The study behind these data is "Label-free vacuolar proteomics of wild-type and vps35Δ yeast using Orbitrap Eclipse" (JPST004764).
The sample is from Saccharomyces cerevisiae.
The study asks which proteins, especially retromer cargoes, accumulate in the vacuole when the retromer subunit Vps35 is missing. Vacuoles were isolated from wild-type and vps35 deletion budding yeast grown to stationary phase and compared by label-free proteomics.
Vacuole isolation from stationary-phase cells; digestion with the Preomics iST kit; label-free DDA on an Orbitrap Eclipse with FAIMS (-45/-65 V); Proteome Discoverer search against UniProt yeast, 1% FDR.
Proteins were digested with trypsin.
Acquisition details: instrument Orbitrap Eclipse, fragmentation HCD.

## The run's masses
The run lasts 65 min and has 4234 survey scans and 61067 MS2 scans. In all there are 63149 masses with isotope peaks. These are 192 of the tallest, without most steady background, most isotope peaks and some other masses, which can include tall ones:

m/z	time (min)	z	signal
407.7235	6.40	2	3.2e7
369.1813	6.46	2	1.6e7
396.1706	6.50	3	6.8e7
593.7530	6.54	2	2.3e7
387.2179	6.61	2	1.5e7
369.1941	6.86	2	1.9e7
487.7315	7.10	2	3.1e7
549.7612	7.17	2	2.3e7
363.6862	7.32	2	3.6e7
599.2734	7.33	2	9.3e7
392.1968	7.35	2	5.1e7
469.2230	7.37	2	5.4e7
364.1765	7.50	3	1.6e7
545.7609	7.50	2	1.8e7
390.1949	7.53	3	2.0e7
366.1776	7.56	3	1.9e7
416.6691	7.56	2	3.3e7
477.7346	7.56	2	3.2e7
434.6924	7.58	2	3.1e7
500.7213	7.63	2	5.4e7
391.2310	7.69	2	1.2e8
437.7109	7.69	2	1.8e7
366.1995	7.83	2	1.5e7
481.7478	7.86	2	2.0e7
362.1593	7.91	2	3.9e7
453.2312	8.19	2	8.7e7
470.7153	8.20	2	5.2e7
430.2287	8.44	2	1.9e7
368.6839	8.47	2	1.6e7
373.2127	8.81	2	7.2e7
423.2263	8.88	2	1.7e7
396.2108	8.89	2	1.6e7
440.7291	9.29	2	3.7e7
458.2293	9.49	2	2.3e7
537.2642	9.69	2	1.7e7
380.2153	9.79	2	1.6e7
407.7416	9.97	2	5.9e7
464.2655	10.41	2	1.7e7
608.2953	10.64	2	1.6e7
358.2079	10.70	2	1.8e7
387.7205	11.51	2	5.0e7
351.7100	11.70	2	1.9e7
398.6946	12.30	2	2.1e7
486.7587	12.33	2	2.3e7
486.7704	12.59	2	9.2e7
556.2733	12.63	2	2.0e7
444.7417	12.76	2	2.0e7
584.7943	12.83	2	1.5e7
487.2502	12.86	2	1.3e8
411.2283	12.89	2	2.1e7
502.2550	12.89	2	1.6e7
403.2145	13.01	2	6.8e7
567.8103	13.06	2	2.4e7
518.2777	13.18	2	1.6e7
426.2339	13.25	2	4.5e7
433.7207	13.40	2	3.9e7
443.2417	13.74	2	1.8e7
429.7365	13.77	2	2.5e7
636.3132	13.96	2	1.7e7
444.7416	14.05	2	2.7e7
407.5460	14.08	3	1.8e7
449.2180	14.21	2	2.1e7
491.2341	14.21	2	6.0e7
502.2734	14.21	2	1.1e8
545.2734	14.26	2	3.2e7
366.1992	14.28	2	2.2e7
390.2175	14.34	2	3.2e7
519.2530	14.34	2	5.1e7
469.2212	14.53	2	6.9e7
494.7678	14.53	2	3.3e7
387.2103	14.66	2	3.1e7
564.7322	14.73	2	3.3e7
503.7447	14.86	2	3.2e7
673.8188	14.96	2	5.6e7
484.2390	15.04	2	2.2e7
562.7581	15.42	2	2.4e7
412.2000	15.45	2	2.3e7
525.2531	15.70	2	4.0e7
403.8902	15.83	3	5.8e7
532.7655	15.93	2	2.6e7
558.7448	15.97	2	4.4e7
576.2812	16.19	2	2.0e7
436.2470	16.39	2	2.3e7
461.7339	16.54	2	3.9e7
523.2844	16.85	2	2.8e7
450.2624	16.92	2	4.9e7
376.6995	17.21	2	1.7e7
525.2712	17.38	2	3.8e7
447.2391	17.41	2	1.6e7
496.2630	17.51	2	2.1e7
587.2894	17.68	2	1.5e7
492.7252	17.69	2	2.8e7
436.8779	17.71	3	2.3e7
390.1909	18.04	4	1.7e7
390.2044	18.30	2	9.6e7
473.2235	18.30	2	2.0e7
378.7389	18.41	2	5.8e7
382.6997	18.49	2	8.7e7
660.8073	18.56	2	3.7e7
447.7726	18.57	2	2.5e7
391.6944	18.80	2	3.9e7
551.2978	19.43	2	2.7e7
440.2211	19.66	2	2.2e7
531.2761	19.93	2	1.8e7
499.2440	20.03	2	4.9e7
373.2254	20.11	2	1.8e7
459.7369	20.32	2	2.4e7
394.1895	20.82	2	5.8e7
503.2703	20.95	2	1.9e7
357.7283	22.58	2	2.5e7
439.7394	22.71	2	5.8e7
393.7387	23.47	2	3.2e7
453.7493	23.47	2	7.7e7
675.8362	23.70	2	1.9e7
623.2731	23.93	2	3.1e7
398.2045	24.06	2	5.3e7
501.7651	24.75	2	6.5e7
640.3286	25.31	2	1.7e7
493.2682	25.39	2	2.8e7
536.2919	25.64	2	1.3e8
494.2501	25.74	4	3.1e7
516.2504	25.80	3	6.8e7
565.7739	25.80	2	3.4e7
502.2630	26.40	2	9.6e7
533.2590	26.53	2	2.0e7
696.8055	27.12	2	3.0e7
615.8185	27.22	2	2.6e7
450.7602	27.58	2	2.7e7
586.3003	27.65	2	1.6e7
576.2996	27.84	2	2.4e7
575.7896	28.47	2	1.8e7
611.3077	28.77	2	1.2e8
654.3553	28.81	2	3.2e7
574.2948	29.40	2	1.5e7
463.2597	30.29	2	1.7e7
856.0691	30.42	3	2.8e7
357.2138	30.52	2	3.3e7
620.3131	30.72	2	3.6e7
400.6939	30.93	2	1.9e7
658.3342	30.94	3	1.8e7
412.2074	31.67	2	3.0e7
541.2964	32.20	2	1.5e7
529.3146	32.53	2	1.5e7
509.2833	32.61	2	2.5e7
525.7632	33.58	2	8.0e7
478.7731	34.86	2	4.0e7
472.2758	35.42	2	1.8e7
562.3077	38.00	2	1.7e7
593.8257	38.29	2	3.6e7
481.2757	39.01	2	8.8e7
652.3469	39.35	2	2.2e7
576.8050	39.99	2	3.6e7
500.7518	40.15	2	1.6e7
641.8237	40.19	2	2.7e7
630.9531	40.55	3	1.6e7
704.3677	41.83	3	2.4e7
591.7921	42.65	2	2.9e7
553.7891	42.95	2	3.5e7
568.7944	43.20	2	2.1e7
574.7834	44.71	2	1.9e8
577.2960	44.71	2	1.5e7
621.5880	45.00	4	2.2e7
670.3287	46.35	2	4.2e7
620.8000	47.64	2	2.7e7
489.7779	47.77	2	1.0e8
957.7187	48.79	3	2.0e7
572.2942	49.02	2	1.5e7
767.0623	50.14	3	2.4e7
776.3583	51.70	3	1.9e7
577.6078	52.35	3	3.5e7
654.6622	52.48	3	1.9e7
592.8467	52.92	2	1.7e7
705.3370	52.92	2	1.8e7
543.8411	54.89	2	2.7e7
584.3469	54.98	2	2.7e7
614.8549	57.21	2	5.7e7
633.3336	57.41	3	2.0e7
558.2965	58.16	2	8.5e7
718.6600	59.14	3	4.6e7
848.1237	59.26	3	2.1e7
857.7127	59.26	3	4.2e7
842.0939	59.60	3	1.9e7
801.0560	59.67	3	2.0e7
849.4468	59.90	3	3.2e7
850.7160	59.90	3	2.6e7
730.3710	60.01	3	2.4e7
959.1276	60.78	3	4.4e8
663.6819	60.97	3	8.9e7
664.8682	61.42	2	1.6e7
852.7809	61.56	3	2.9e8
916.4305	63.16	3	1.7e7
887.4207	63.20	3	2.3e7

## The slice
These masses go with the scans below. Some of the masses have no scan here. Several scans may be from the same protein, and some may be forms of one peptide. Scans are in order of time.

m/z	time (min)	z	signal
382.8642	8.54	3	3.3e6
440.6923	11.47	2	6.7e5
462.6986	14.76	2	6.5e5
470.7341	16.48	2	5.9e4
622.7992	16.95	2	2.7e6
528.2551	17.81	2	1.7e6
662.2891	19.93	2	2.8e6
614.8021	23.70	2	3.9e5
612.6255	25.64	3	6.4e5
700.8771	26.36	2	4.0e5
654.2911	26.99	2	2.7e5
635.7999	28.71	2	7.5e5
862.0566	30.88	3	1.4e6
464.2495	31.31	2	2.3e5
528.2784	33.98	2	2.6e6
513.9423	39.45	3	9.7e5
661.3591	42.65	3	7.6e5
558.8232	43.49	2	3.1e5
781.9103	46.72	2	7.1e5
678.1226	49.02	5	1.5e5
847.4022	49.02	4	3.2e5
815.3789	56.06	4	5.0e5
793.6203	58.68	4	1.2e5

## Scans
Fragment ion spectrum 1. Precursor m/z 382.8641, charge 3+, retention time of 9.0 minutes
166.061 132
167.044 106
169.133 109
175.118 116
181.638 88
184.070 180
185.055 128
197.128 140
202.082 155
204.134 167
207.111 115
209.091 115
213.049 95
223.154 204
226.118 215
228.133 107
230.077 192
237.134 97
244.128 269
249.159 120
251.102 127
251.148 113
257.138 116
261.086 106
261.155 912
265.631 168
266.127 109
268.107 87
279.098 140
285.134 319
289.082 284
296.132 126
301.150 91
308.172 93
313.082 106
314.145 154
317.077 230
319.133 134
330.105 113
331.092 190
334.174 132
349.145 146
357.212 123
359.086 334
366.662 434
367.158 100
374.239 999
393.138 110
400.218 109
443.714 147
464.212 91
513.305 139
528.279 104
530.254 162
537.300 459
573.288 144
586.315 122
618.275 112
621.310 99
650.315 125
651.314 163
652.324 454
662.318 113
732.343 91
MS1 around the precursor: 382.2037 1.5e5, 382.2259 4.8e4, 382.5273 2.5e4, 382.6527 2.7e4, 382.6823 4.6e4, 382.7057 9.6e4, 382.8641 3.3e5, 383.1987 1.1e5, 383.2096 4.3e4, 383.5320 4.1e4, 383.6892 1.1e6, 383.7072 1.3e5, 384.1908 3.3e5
Peak labels: none made
Rank 1: no peptide assigned

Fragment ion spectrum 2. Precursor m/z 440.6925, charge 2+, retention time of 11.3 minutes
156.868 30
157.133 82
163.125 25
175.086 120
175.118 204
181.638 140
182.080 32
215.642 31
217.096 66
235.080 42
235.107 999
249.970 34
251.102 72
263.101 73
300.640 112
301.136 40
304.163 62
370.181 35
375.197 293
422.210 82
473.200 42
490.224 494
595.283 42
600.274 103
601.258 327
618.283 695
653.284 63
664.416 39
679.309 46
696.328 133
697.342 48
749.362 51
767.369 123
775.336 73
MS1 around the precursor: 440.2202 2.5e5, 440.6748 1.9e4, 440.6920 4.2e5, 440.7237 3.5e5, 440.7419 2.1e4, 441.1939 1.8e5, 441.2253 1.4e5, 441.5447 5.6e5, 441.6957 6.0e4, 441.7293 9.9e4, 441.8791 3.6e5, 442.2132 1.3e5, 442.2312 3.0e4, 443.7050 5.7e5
Peak labels: 175.118 y1, 235.107 a2, 263.101 b2, 300.640 y5-18(2+), 304.163 y2, 375.197 y3, 473.200 y4-17, 490.224 y4, 600.274 y5-18, 601.258 y5-17, 618.283 y5
Rank 1: DFQDAER - very high

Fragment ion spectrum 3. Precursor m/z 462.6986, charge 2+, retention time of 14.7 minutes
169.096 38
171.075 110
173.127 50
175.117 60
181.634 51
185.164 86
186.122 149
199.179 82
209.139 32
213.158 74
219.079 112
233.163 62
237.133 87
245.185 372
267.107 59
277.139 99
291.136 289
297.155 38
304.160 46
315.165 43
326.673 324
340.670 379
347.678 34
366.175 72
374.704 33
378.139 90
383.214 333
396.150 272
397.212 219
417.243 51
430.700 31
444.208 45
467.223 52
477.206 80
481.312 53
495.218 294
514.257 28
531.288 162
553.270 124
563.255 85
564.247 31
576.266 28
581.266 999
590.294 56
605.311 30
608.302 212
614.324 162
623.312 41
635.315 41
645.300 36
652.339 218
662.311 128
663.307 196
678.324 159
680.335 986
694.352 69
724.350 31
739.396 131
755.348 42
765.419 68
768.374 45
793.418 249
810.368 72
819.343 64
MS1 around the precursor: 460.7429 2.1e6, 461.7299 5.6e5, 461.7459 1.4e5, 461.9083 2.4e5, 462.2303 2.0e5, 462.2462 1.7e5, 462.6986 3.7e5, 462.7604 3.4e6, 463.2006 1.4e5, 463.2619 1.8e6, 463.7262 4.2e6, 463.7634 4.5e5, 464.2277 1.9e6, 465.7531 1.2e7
Peak labels: 175.117 y1, 219.079 a2, 304.160 y2, 417.243 y3, 430.700 parent-64(2+), 514.257 y4-17, 531.288 y4, 614.324 y5-64, 678.324 y5
Rank 1: DMM[Oxidation]NLER - high; or DM[Oxidation]MNLER - very low
Too few site-determining ions to place the modification firmly.

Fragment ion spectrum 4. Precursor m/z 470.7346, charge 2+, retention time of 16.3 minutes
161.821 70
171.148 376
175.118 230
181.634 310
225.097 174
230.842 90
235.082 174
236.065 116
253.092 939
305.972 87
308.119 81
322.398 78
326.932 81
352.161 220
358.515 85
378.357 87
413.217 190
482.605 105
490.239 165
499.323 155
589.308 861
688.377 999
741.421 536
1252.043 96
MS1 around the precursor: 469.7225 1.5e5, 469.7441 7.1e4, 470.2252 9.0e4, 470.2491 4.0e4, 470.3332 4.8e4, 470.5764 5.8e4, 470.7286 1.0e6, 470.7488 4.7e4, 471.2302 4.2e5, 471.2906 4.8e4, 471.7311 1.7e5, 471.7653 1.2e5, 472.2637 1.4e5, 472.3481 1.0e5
Peak labels: 175.118 y1, 225.097 a2, 235.082 b2-18, 253.092 b2, 352.161 b3, 413.217 y6(2+), 490.239 y3, 589.308 y4, 688.377 y5
Rank 1: DHVVWER - very high

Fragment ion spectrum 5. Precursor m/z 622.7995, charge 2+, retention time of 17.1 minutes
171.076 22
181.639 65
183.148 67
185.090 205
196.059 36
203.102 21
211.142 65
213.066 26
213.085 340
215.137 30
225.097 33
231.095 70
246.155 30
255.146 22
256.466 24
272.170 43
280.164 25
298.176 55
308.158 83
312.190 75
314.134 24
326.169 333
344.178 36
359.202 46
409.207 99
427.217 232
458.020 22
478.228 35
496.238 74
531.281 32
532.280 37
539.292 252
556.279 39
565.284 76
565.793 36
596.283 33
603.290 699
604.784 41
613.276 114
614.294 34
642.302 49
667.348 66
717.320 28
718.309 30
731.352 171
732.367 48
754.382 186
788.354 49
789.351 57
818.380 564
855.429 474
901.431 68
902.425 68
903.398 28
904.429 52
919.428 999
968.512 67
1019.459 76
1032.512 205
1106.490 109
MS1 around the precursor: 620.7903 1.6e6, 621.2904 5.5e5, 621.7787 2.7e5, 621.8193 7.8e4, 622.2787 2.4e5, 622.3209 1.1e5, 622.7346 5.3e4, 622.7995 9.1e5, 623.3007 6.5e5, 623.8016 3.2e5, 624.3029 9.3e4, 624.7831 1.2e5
Peak labels: 183.148 int. PI-28, 185.090 a2, 211.142 int. PI, 213.085 b2, 215.137 int. IT, 255.146 y2-17, 272.170 y2, 298.176 a3, 308.158 b3-18, 312.190 int. PIT, 326.169 b3, 359.202 y3, 409.207 b4-18, 427.217 b4, 496.238 b5-18, 539.292 y5-64, 556.279 y10-18(2+), 565.284 y10(2+), 603.290 y5, 642.302 b6, 667.348 y6-64, 731.352 y6, 754.382 y7-64, 818.380 y7, 855.429 y8-64, 919.428 y8, 968.512 y9-64, 1032.512 y9
Rank 1: DPITSQPM[Oxidation]SPR - very high

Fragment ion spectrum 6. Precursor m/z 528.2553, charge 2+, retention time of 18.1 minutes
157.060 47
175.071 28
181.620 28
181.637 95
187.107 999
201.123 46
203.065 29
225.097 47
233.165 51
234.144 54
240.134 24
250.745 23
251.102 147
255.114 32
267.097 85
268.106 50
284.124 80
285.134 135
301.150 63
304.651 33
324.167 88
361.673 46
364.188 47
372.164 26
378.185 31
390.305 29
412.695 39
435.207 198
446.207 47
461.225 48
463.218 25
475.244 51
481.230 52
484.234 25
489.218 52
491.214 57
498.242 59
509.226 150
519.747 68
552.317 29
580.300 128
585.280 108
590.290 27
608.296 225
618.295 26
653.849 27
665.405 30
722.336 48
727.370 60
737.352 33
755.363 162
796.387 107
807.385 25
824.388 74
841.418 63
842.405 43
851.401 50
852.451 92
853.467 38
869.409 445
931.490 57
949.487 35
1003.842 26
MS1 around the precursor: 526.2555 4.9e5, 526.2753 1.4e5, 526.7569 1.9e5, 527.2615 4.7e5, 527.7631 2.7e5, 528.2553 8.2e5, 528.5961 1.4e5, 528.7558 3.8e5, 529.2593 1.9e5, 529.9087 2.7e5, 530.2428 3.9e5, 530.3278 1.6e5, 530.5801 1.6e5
Peak labels: 187.107 y2, 225.097 int. HS, 255.114 b4(2+), 284.124 y3-17, 285.134 b2, 301.150 y3, 304.651 b5(2+), 324.167 int. SHV, 372.164 b3, 378.185 b6(2+), 435.207 b7(2+), 446.207 y8-17(2+), 461.225 int. HSHV, 481.230 a4, 491.214 b4-18, 498.242 int. HVFN, 509.226 b4, 519.747 parent-17(2+), 580.300 a5, 590.290 b5-18, 608.296 b5, 727.370 a6, 737.352 b6-18, 755.363 b6, 851.401 b7-18, 869.409 b7
Rank 1: FHSHVFNPA - very high

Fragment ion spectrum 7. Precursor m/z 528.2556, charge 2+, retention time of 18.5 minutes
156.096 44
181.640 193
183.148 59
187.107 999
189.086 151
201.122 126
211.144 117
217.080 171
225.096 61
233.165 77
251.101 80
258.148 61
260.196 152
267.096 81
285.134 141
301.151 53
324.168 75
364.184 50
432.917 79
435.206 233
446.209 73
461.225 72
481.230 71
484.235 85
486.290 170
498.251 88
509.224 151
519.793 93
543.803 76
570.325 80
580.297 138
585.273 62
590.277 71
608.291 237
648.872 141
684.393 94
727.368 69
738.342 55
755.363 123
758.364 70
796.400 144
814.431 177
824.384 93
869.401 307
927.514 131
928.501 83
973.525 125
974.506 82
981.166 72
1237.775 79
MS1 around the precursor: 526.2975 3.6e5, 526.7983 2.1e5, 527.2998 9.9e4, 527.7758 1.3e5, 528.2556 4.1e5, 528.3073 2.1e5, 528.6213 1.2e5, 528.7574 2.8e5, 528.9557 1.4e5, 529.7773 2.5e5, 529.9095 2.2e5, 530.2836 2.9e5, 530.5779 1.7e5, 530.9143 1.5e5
Same precursor as scan 6 and at about the same time. The peaks in common include scan 6's b2, b4, b5, b6, b7, b7(2+), y2 and y3.
Peak labels: 187.107 y2, 285.134 b2, 301.151 y3, 324.168 int. SHV, 435.206 b7(2+), 446.209 y8-17(2+), 461.225 int. HSHV, 481.230 a4, 509.224 b4, 580.297 a5, 590.277 b5-18, 608.291 b5, 727.368 a6, 755.363 b6, 869.401 b7
Rank 1: FHSHVFNPA - very high

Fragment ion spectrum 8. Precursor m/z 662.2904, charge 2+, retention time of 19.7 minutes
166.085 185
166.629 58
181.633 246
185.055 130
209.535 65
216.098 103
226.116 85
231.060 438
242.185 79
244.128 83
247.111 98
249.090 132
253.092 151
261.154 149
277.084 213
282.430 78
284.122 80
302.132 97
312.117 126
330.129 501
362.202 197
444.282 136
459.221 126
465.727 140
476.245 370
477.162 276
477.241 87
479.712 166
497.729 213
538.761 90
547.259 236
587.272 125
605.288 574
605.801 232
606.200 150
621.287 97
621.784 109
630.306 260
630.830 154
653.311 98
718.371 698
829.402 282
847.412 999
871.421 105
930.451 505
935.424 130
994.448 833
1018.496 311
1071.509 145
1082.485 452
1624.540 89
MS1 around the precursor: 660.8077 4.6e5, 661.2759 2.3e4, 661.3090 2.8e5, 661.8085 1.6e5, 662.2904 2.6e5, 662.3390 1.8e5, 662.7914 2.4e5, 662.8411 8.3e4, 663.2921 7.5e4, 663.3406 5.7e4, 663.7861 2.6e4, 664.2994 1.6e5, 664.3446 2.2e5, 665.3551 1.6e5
Peak labels: 216.098 int. NT, 231.060 b2, 244.128 y2-17, 247.111 int. VM[Oxidation], 249.090 int. M[Oxidation]E-28, 261.154 y2, 277.084 int. M[Oxidation]E, 302.132 a3, 312.117 b3-18, 330.129 b3, 362.202 y3, 459.221 y4-17, 465.727 y8-64(2+), 476.245 y4, 477.162 b4, 497.729 y8(2+), 547.259 y9(2+), 587.272 y5-18, 605.288 y5, 606.200 b5, 718.371 y6, 829.402 y7-18, 847.412 y7, 930.451 y8-64, 994.448 y8
Rank 1: DDVM[Oxidation]ELENTNK - very high

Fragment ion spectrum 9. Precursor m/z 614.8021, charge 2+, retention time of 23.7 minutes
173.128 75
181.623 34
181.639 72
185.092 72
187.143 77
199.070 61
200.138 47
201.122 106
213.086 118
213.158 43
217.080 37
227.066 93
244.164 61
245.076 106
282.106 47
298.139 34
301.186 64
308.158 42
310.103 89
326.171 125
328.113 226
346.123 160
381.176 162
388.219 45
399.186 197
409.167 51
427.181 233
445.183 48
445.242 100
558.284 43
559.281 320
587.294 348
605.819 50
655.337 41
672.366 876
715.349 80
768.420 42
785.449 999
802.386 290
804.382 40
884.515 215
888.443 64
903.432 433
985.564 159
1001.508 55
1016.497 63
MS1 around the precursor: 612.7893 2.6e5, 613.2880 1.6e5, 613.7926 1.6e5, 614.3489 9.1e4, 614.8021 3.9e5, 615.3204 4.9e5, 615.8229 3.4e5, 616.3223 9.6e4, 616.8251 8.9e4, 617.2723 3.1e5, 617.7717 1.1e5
Against scan 5, the neutral mass is about 15.99 Da lighter. The peaks in common include that scan's b2 and b3. Shifted by that mass: scan 5's y5 to 587.294, y6 to 715.349, y7 to 802.386, y8 to 903.432.
Peak labels: 185.092 a2, 213.086 b2, 308.158 b3-18, 326.171 b3, 587.294 y5, 715.349 y6, 802.386 y7, 903.432 y8
Rank 1: DPITSQPMSPR - very high

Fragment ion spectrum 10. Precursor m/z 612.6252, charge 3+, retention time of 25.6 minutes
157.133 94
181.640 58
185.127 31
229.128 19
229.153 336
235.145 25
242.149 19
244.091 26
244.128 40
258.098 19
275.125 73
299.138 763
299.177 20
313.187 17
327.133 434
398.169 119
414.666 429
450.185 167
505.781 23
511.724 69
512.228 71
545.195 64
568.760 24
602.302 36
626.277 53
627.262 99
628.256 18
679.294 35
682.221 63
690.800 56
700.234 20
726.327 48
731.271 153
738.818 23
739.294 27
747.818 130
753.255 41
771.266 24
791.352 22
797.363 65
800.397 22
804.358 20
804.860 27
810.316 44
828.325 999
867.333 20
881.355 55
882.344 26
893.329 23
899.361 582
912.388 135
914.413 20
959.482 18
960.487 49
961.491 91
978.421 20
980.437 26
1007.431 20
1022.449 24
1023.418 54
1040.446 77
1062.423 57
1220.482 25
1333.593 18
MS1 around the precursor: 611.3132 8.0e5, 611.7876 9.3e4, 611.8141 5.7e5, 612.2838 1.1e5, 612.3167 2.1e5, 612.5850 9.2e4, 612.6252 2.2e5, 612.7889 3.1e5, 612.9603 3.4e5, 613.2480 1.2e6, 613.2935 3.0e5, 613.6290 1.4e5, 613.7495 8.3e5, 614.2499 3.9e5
Peak labels: 229.153 y2, 275.125 b2, 568.760 b10(2+), 602.302 b5, 626.277 b11(2+), 690.800 b12(2+), 738.818 b13-18(2+), 747.818 b13(2+), 797.363 y7-17, 804.358 b14(2+), 804.860 b14(2+) 13C
Rank 1: HHVVEPHDANDENLPL - high

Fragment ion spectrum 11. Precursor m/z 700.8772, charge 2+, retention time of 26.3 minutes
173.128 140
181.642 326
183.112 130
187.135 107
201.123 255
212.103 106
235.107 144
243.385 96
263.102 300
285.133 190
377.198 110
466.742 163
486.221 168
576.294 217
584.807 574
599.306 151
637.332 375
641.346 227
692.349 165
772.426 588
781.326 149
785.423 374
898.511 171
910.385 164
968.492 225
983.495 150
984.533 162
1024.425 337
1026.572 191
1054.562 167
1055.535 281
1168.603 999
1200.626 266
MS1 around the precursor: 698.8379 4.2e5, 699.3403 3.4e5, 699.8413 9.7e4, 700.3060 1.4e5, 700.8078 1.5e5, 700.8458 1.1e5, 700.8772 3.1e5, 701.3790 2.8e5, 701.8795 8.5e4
Peak labels: 173.128 a2, 183.112 b2-18, 201.123 b2, 212.103 int. PN, 486.221 b5-17, 576.294 b11-17(2+), 584.807 b11(2+), 599.306 b6-17, 641.346 b12(2+), 772.426 b7, 785.423 y7, 898.511 y8, 1026.572 y9, 1054.562 b10, 1168.603 b11, 1200.626 y11
Rank 1: LSSSQLRPNANIT - very high

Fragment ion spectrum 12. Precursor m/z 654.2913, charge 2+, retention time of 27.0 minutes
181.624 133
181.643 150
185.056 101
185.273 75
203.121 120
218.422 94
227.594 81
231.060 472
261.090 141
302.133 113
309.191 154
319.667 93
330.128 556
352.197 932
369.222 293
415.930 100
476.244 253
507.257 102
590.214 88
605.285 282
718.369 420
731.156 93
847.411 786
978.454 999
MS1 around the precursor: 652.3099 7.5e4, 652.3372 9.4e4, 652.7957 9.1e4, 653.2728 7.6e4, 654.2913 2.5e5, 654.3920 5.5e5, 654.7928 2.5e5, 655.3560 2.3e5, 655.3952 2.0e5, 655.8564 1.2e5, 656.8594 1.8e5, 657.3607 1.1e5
Compared with scan 8, the neutral mass is about 16.00 Da lighter. Recurring here: that scan's b2, b3, y4, y5, y6 and y7. Shifted by that mass: that scan's b5 to 590.214, y8 to 978.454.
Peak labels: 231.060 b2, 261.090 int. ME, 302.133 a3, 330.128 b3, 476.244 y4, 590.214 b5, 605.285 y5, 718.369 y6, 847.411 y7, 978.454 y8
Rank 1: DDVMELENTNK - very high

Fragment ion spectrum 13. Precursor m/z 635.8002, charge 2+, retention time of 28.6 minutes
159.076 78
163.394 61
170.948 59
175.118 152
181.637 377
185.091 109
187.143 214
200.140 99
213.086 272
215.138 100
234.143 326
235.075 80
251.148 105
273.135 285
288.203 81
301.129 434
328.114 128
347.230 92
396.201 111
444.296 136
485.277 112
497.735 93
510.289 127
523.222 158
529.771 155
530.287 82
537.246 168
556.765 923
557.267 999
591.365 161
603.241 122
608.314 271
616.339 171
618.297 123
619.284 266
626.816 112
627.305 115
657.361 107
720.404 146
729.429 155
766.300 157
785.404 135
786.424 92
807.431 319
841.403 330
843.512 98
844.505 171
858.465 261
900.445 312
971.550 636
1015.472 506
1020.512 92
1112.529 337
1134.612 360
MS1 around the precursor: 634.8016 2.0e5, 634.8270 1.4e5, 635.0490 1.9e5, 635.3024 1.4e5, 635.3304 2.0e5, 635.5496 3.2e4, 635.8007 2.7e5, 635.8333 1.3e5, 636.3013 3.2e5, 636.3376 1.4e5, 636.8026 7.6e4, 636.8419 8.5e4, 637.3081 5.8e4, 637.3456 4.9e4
Peak labels: 159.076 b2, 234.143 y2, 328.114 int. PDD, 347.230 y3, 510.289 y4, 556.765 y9(2+), 557.267 y9(2+) 13C, 603.241 int. PDDQF, 657.361 y5, 766.300 int. PDDQFY, 900.445 y7, 1015.472 y8, 1112.529 y9
Rank 1: ASPDDQFYISK - very high

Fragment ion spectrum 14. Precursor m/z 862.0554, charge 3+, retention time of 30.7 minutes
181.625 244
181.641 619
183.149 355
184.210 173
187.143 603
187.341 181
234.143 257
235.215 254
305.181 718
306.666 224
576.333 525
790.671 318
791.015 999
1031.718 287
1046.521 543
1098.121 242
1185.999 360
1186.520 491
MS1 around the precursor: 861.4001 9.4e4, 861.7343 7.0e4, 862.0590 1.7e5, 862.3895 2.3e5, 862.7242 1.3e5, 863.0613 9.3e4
Peak labels: none made
Rank 1: none found

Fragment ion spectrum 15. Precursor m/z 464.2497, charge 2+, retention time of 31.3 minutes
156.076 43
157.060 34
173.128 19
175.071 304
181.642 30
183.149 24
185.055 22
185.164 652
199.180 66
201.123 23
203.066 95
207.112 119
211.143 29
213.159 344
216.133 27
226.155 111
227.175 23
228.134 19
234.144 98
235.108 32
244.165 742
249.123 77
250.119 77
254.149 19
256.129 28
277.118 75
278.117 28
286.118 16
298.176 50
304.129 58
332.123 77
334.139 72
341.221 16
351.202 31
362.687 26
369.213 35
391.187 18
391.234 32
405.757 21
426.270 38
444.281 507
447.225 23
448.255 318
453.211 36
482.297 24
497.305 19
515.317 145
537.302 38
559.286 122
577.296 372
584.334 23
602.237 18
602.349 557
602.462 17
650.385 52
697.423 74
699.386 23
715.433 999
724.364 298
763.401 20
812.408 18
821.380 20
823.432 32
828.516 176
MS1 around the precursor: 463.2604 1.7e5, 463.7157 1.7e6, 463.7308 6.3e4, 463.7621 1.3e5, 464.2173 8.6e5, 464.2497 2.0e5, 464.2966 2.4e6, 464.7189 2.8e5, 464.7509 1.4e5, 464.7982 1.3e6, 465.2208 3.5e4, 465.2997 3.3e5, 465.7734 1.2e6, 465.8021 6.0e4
Peak labels: none made
Rank 1: not identified

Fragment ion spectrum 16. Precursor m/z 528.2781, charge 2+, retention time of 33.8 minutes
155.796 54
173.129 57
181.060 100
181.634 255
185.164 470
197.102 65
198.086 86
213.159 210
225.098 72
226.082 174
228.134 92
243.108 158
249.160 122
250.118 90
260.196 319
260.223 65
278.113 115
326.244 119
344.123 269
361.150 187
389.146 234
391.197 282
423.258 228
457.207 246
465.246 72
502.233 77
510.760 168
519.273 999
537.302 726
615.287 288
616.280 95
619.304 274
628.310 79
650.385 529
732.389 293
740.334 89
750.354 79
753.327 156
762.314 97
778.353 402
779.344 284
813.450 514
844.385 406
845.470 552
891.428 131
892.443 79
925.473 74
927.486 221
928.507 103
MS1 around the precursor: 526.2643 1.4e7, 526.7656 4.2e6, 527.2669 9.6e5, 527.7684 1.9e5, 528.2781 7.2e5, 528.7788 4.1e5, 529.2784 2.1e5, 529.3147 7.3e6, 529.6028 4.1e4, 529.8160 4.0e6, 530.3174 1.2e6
Peak labels: 225.098 b2-18, 226.082 b2-17, 228.134 int. LN, 243.108 b2, 250.118 int. NY-28, 260.196 y2, 278.113 int. NY, 389.146 b3-17, 391.197 int. NYL, 423.258 y3, 519.273 parent-18(2+), 537.302 y4, 615.287 b5-18, 650.385 y5, 778.353 b6-18, 813.450 y6, 891.428 b7-18, 927.486 y7
Rank 1: QNYLNYIK - very high

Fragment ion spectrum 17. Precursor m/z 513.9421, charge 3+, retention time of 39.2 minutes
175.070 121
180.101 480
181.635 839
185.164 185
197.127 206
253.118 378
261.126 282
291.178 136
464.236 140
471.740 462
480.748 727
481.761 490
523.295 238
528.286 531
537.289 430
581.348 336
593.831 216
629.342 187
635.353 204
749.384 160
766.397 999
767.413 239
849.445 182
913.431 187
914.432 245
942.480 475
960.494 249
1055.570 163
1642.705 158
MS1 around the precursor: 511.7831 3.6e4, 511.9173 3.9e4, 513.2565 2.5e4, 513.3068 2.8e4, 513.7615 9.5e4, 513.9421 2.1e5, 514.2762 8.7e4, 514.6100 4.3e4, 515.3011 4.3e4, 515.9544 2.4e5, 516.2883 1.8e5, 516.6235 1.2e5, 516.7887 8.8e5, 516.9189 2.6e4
Peak labels: 253.118 y2, 471.740 b8-18(2+), 480.748 b8(2+), 528.286 b9-18(2+), 537.289 b9(2+), 593.831 b10(2+), 635.353 b11-18(2+), 942.480 b8-18, 960.494 b8, 1055.570 b9-18
Rank 1: IQHHITETILTYA - high

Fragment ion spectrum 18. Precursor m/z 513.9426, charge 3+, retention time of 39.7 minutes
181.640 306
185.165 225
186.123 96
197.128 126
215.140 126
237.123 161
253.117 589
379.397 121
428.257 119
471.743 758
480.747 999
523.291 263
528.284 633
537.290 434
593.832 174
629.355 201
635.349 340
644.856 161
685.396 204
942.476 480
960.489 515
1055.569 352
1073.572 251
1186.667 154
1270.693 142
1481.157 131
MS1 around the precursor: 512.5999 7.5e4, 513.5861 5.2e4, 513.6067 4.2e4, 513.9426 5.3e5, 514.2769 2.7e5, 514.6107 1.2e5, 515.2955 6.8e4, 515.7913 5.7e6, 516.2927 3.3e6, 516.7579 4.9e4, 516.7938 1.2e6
The same precursor as scan 17 and at about the same time. Shared peaks include scan 17's b8, b8(2+), b9(2+), b10(2+) and y2.
Peak labels: 197.128 int. IT-18, 215.140 int. IT, 253.117 y2, 471.743 b8-18(2+), 480.747 b8(2+), 528.284 b9-18(2+), 537.290 b9(2+), 593.832 b10(2+), 629.355 b5, 635.349 b11-18(2+), 942.476 b8-18, 960.489 b8, 1055.569 b9-18, 1073.572 b9, 1186.667 b10
Rank 1: IQHHITETILTYA - high

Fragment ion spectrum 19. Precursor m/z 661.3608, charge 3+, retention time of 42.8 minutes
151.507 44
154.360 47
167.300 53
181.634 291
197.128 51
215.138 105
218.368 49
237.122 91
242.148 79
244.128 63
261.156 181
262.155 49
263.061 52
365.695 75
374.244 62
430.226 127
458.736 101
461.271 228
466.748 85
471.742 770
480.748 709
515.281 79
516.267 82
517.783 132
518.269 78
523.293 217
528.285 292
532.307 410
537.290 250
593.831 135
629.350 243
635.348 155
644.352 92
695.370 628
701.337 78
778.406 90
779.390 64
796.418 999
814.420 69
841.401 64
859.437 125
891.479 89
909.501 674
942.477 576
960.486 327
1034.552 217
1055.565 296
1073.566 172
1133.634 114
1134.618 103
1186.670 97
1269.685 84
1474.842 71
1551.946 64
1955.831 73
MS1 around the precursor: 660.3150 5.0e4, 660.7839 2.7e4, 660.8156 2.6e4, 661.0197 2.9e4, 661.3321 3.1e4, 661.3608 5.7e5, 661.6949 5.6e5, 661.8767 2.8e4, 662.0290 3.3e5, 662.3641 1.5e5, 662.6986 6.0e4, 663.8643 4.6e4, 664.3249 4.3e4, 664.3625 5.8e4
Compared with scan 18, this peptide measures about 442.25 Da heavier. Shared peaks include that scan's b5, b8, b8(2+), b9, b9(2+) and b10(2+). Shifted by that mass: that scan's y2 to 695.370 (y6 here).
Peak labels: 197.128 int. IT-18, 215.138 int. IT, 242.148 b2, 244.128 y2-17, 261.156 y2, 430.226 b7(2+), 461.271 y4, 471.742 b8-18(2+), 480.748 b8(2+), 515.281 y5-17, 516.267 b4, 528.285 b9-18(2+), 532.307 y5, 537.290 b9(2+), 593.831 b10(2+), 629.350 b5, 635.348 b11-18(2+), 644.352 b11(2+), 695.370 y6, 778.406 y7-18, 779.390 y7-17, 796.418 y7, 859.437 b7, 909.501 y8, 942.477 b8-18, 960.486 b8, 1055.565 b9-18, 1073.566 b9, 1269.685 b11-18
Rank 1: IQHHITETILTYASLNK - very high

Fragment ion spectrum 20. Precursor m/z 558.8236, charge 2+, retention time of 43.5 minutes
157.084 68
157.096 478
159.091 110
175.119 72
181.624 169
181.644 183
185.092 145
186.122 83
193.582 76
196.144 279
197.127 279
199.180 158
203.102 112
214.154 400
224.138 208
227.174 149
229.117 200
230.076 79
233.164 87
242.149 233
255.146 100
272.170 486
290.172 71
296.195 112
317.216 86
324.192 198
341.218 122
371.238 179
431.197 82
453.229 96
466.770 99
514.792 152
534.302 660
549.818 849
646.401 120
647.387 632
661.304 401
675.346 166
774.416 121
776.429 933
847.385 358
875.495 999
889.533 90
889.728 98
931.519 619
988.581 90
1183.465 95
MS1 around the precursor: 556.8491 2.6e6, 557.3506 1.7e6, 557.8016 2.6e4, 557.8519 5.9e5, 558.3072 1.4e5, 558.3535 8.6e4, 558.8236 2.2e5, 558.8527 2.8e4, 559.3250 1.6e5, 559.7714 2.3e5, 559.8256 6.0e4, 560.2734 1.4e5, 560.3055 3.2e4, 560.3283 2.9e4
Peak labels: 175.119 y1, 197.127 int. VP, 214.154 a2, 224.138 b2-18, 229.117 int. VE, 242.149 b2, 255.146 y2-17, 272.170 y2, 341.218 b3, 371.238 y3, 453.229 b4-17, 534.302 y4, 549.818 parent-18(2+), 647.387 y5, 776.429 y6, 875.495 y7, 988.581 y8
Rank 1: QLVELYVPR - very high

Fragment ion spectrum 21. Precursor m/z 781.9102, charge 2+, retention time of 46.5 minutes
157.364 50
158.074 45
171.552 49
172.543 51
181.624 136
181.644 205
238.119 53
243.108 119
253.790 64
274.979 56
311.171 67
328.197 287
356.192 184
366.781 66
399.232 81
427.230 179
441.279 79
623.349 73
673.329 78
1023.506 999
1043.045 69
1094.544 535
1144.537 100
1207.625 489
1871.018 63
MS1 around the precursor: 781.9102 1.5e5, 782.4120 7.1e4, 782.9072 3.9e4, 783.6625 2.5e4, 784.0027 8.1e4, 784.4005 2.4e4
Peak labels: 243.108 b4, 328.197 a5, 356.192 b5, 623.349 y5, 1023.506 y9, 1094.544 y10, 1207.625 y11
Rank 1: GGAGIIAPSTDSLTFR - high

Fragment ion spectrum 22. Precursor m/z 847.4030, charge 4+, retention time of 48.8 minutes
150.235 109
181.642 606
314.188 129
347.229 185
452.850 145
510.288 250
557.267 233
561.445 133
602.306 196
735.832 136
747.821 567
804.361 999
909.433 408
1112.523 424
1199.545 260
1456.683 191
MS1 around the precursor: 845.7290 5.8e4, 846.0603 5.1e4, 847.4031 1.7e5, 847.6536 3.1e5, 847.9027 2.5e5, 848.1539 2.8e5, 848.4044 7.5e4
Relative to scan 10, this peptide measures about 1550.73 Da heavier. Recurring here: that scan's b5, b13(2+) and b14(2+).
Peak labels: 347.229 y3, 510.288 y4, 602.306 b5, 747.821 b13(2+), 804.361 b14(2+), 909.433 b16(2+), 1112.523 y9, 1199.545 y10
Rank 1: HHVVEPHDANDENLPLLADASPDDQFYISK - high

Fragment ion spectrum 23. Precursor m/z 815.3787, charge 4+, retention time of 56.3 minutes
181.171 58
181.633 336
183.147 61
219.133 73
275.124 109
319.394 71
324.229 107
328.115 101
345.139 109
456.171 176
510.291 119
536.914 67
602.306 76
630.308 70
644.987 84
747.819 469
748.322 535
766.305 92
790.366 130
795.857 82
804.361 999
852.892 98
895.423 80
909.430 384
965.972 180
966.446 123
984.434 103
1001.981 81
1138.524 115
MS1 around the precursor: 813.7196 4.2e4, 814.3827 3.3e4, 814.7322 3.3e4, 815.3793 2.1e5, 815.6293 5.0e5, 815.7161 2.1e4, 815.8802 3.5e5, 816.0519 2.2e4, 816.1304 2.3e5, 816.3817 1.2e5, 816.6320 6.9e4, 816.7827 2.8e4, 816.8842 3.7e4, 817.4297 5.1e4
Relative to scan 22, this peptide measures about 128.10 Da lighter. Shared peaks include scan 22's b5, b13(2+), b14(2+) and b16(2+). Shifted by that mass: scan 22's y3 to 219.133 (y2 here), y9 to 984.434 (y8 here).
Peak labels: 219.133 y2, 275.124 b2, 324.229 int. LPL, 328.115 int. PDD, 345.139 int. ADAS, 456.171 int. PDDQ, 510.291 int. PLLAD, 602.306 b5, 747.819 b13(2+), 748.322 b13(2+) 13C, 766.305 int. PDDQFY, 804.361 b14(2+), 852.892 b15(2+), 909.430 b16(2+), 965.972 b17(2+), 984.434 y8
Rank 1: HHVVEPHDANDENLPLLADASPDDQFYIS - high

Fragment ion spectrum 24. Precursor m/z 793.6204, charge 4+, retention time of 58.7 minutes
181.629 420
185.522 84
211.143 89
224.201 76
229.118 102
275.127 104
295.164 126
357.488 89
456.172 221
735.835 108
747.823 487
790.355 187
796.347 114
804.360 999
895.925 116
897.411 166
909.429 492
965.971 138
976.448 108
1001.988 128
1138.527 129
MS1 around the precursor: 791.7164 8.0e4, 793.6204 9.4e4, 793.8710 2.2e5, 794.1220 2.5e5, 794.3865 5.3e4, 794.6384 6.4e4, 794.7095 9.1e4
Relative to scan 23, this peptide measures about 87.03 Da lighter. Recurring here: that scan's b2, b13(2+), b14(2+), b16(2+) and b17(2+).
Peak labels: 211.143 int. LP, 229.118 int. VE, 275.127 b2, 295.164 y2, 456.172 int. PDDQ, 747.823 b13(2+), 804.360 b14(2+), 909.429 b16(2+), 965.971 b17(2+)
Rank 1: HHVVEPHDANDENLPLLADASPDDQFYI - high

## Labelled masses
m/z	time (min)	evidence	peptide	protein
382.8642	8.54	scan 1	no label	-
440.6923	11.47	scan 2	DFQDAER	PHO91
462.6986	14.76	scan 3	DMM[Oxidation]NLER (site uncertain)	PHO91
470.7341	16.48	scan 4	DHVVWER	PHO91
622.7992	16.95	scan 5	DPITSQPM[Oxidation]SPR	PHO91
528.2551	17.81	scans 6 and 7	FHSHVFNPA	PHO91
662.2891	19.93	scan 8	DDVM[Oxidation]ELENTNK	PHO91
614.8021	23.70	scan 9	DPITSQPMSPR	PHO91
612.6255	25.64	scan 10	HHVVEPHDANDENLPL	PHO91
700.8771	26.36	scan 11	LSSSQLRPNANIT	PHO91
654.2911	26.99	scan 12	DDVMELENTNK	PHO91
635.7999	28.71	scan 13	ASPDDQFYISK	PHO91
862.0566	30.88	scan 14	no label	-
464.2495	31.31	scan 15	no label	-
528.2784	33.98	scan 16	QNYLNYIK	PHO91
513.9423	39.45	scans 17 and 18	IQHHITETILTYA	PHO91
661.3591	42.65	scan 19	IQHHITETILTYASLNK	PHO91
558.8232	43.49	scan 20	QLVELYVPR	RPS21A (or a close relative)
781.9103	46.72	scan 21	GGAGIIAPSTDSLTFR	PHO91
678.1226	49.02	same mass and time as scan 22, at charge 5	HHVVEPHDANDENLPLLADASPDDQFYISK	PHO91
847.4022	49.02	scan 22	HHVVEPHDANDENLPLLADASPDDQFYISK	PHO91
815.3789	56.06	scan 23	HHVVEPHDANDENLPLLADASPDDQFYIS	PHO91
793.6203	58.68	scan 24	HHVVEPHDANDENLPLLADASPDDQFYI	PHO91

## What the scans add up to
- Scans 2, 3, 4, 5, 6, 7, 8, 9, 10, 11, 12, 13, 16, 17, 18, 19, 21, 22, 23 and 24: 16 peptides of Low-affinity phosphate transporter PHO91 (PHO91, P27514). These scans cover residues 43-72, 104-114, 252-268, 273-289, 327-333, 341-347, 353-359, 374-386, 394-409 and 496-506 of its 894 residues.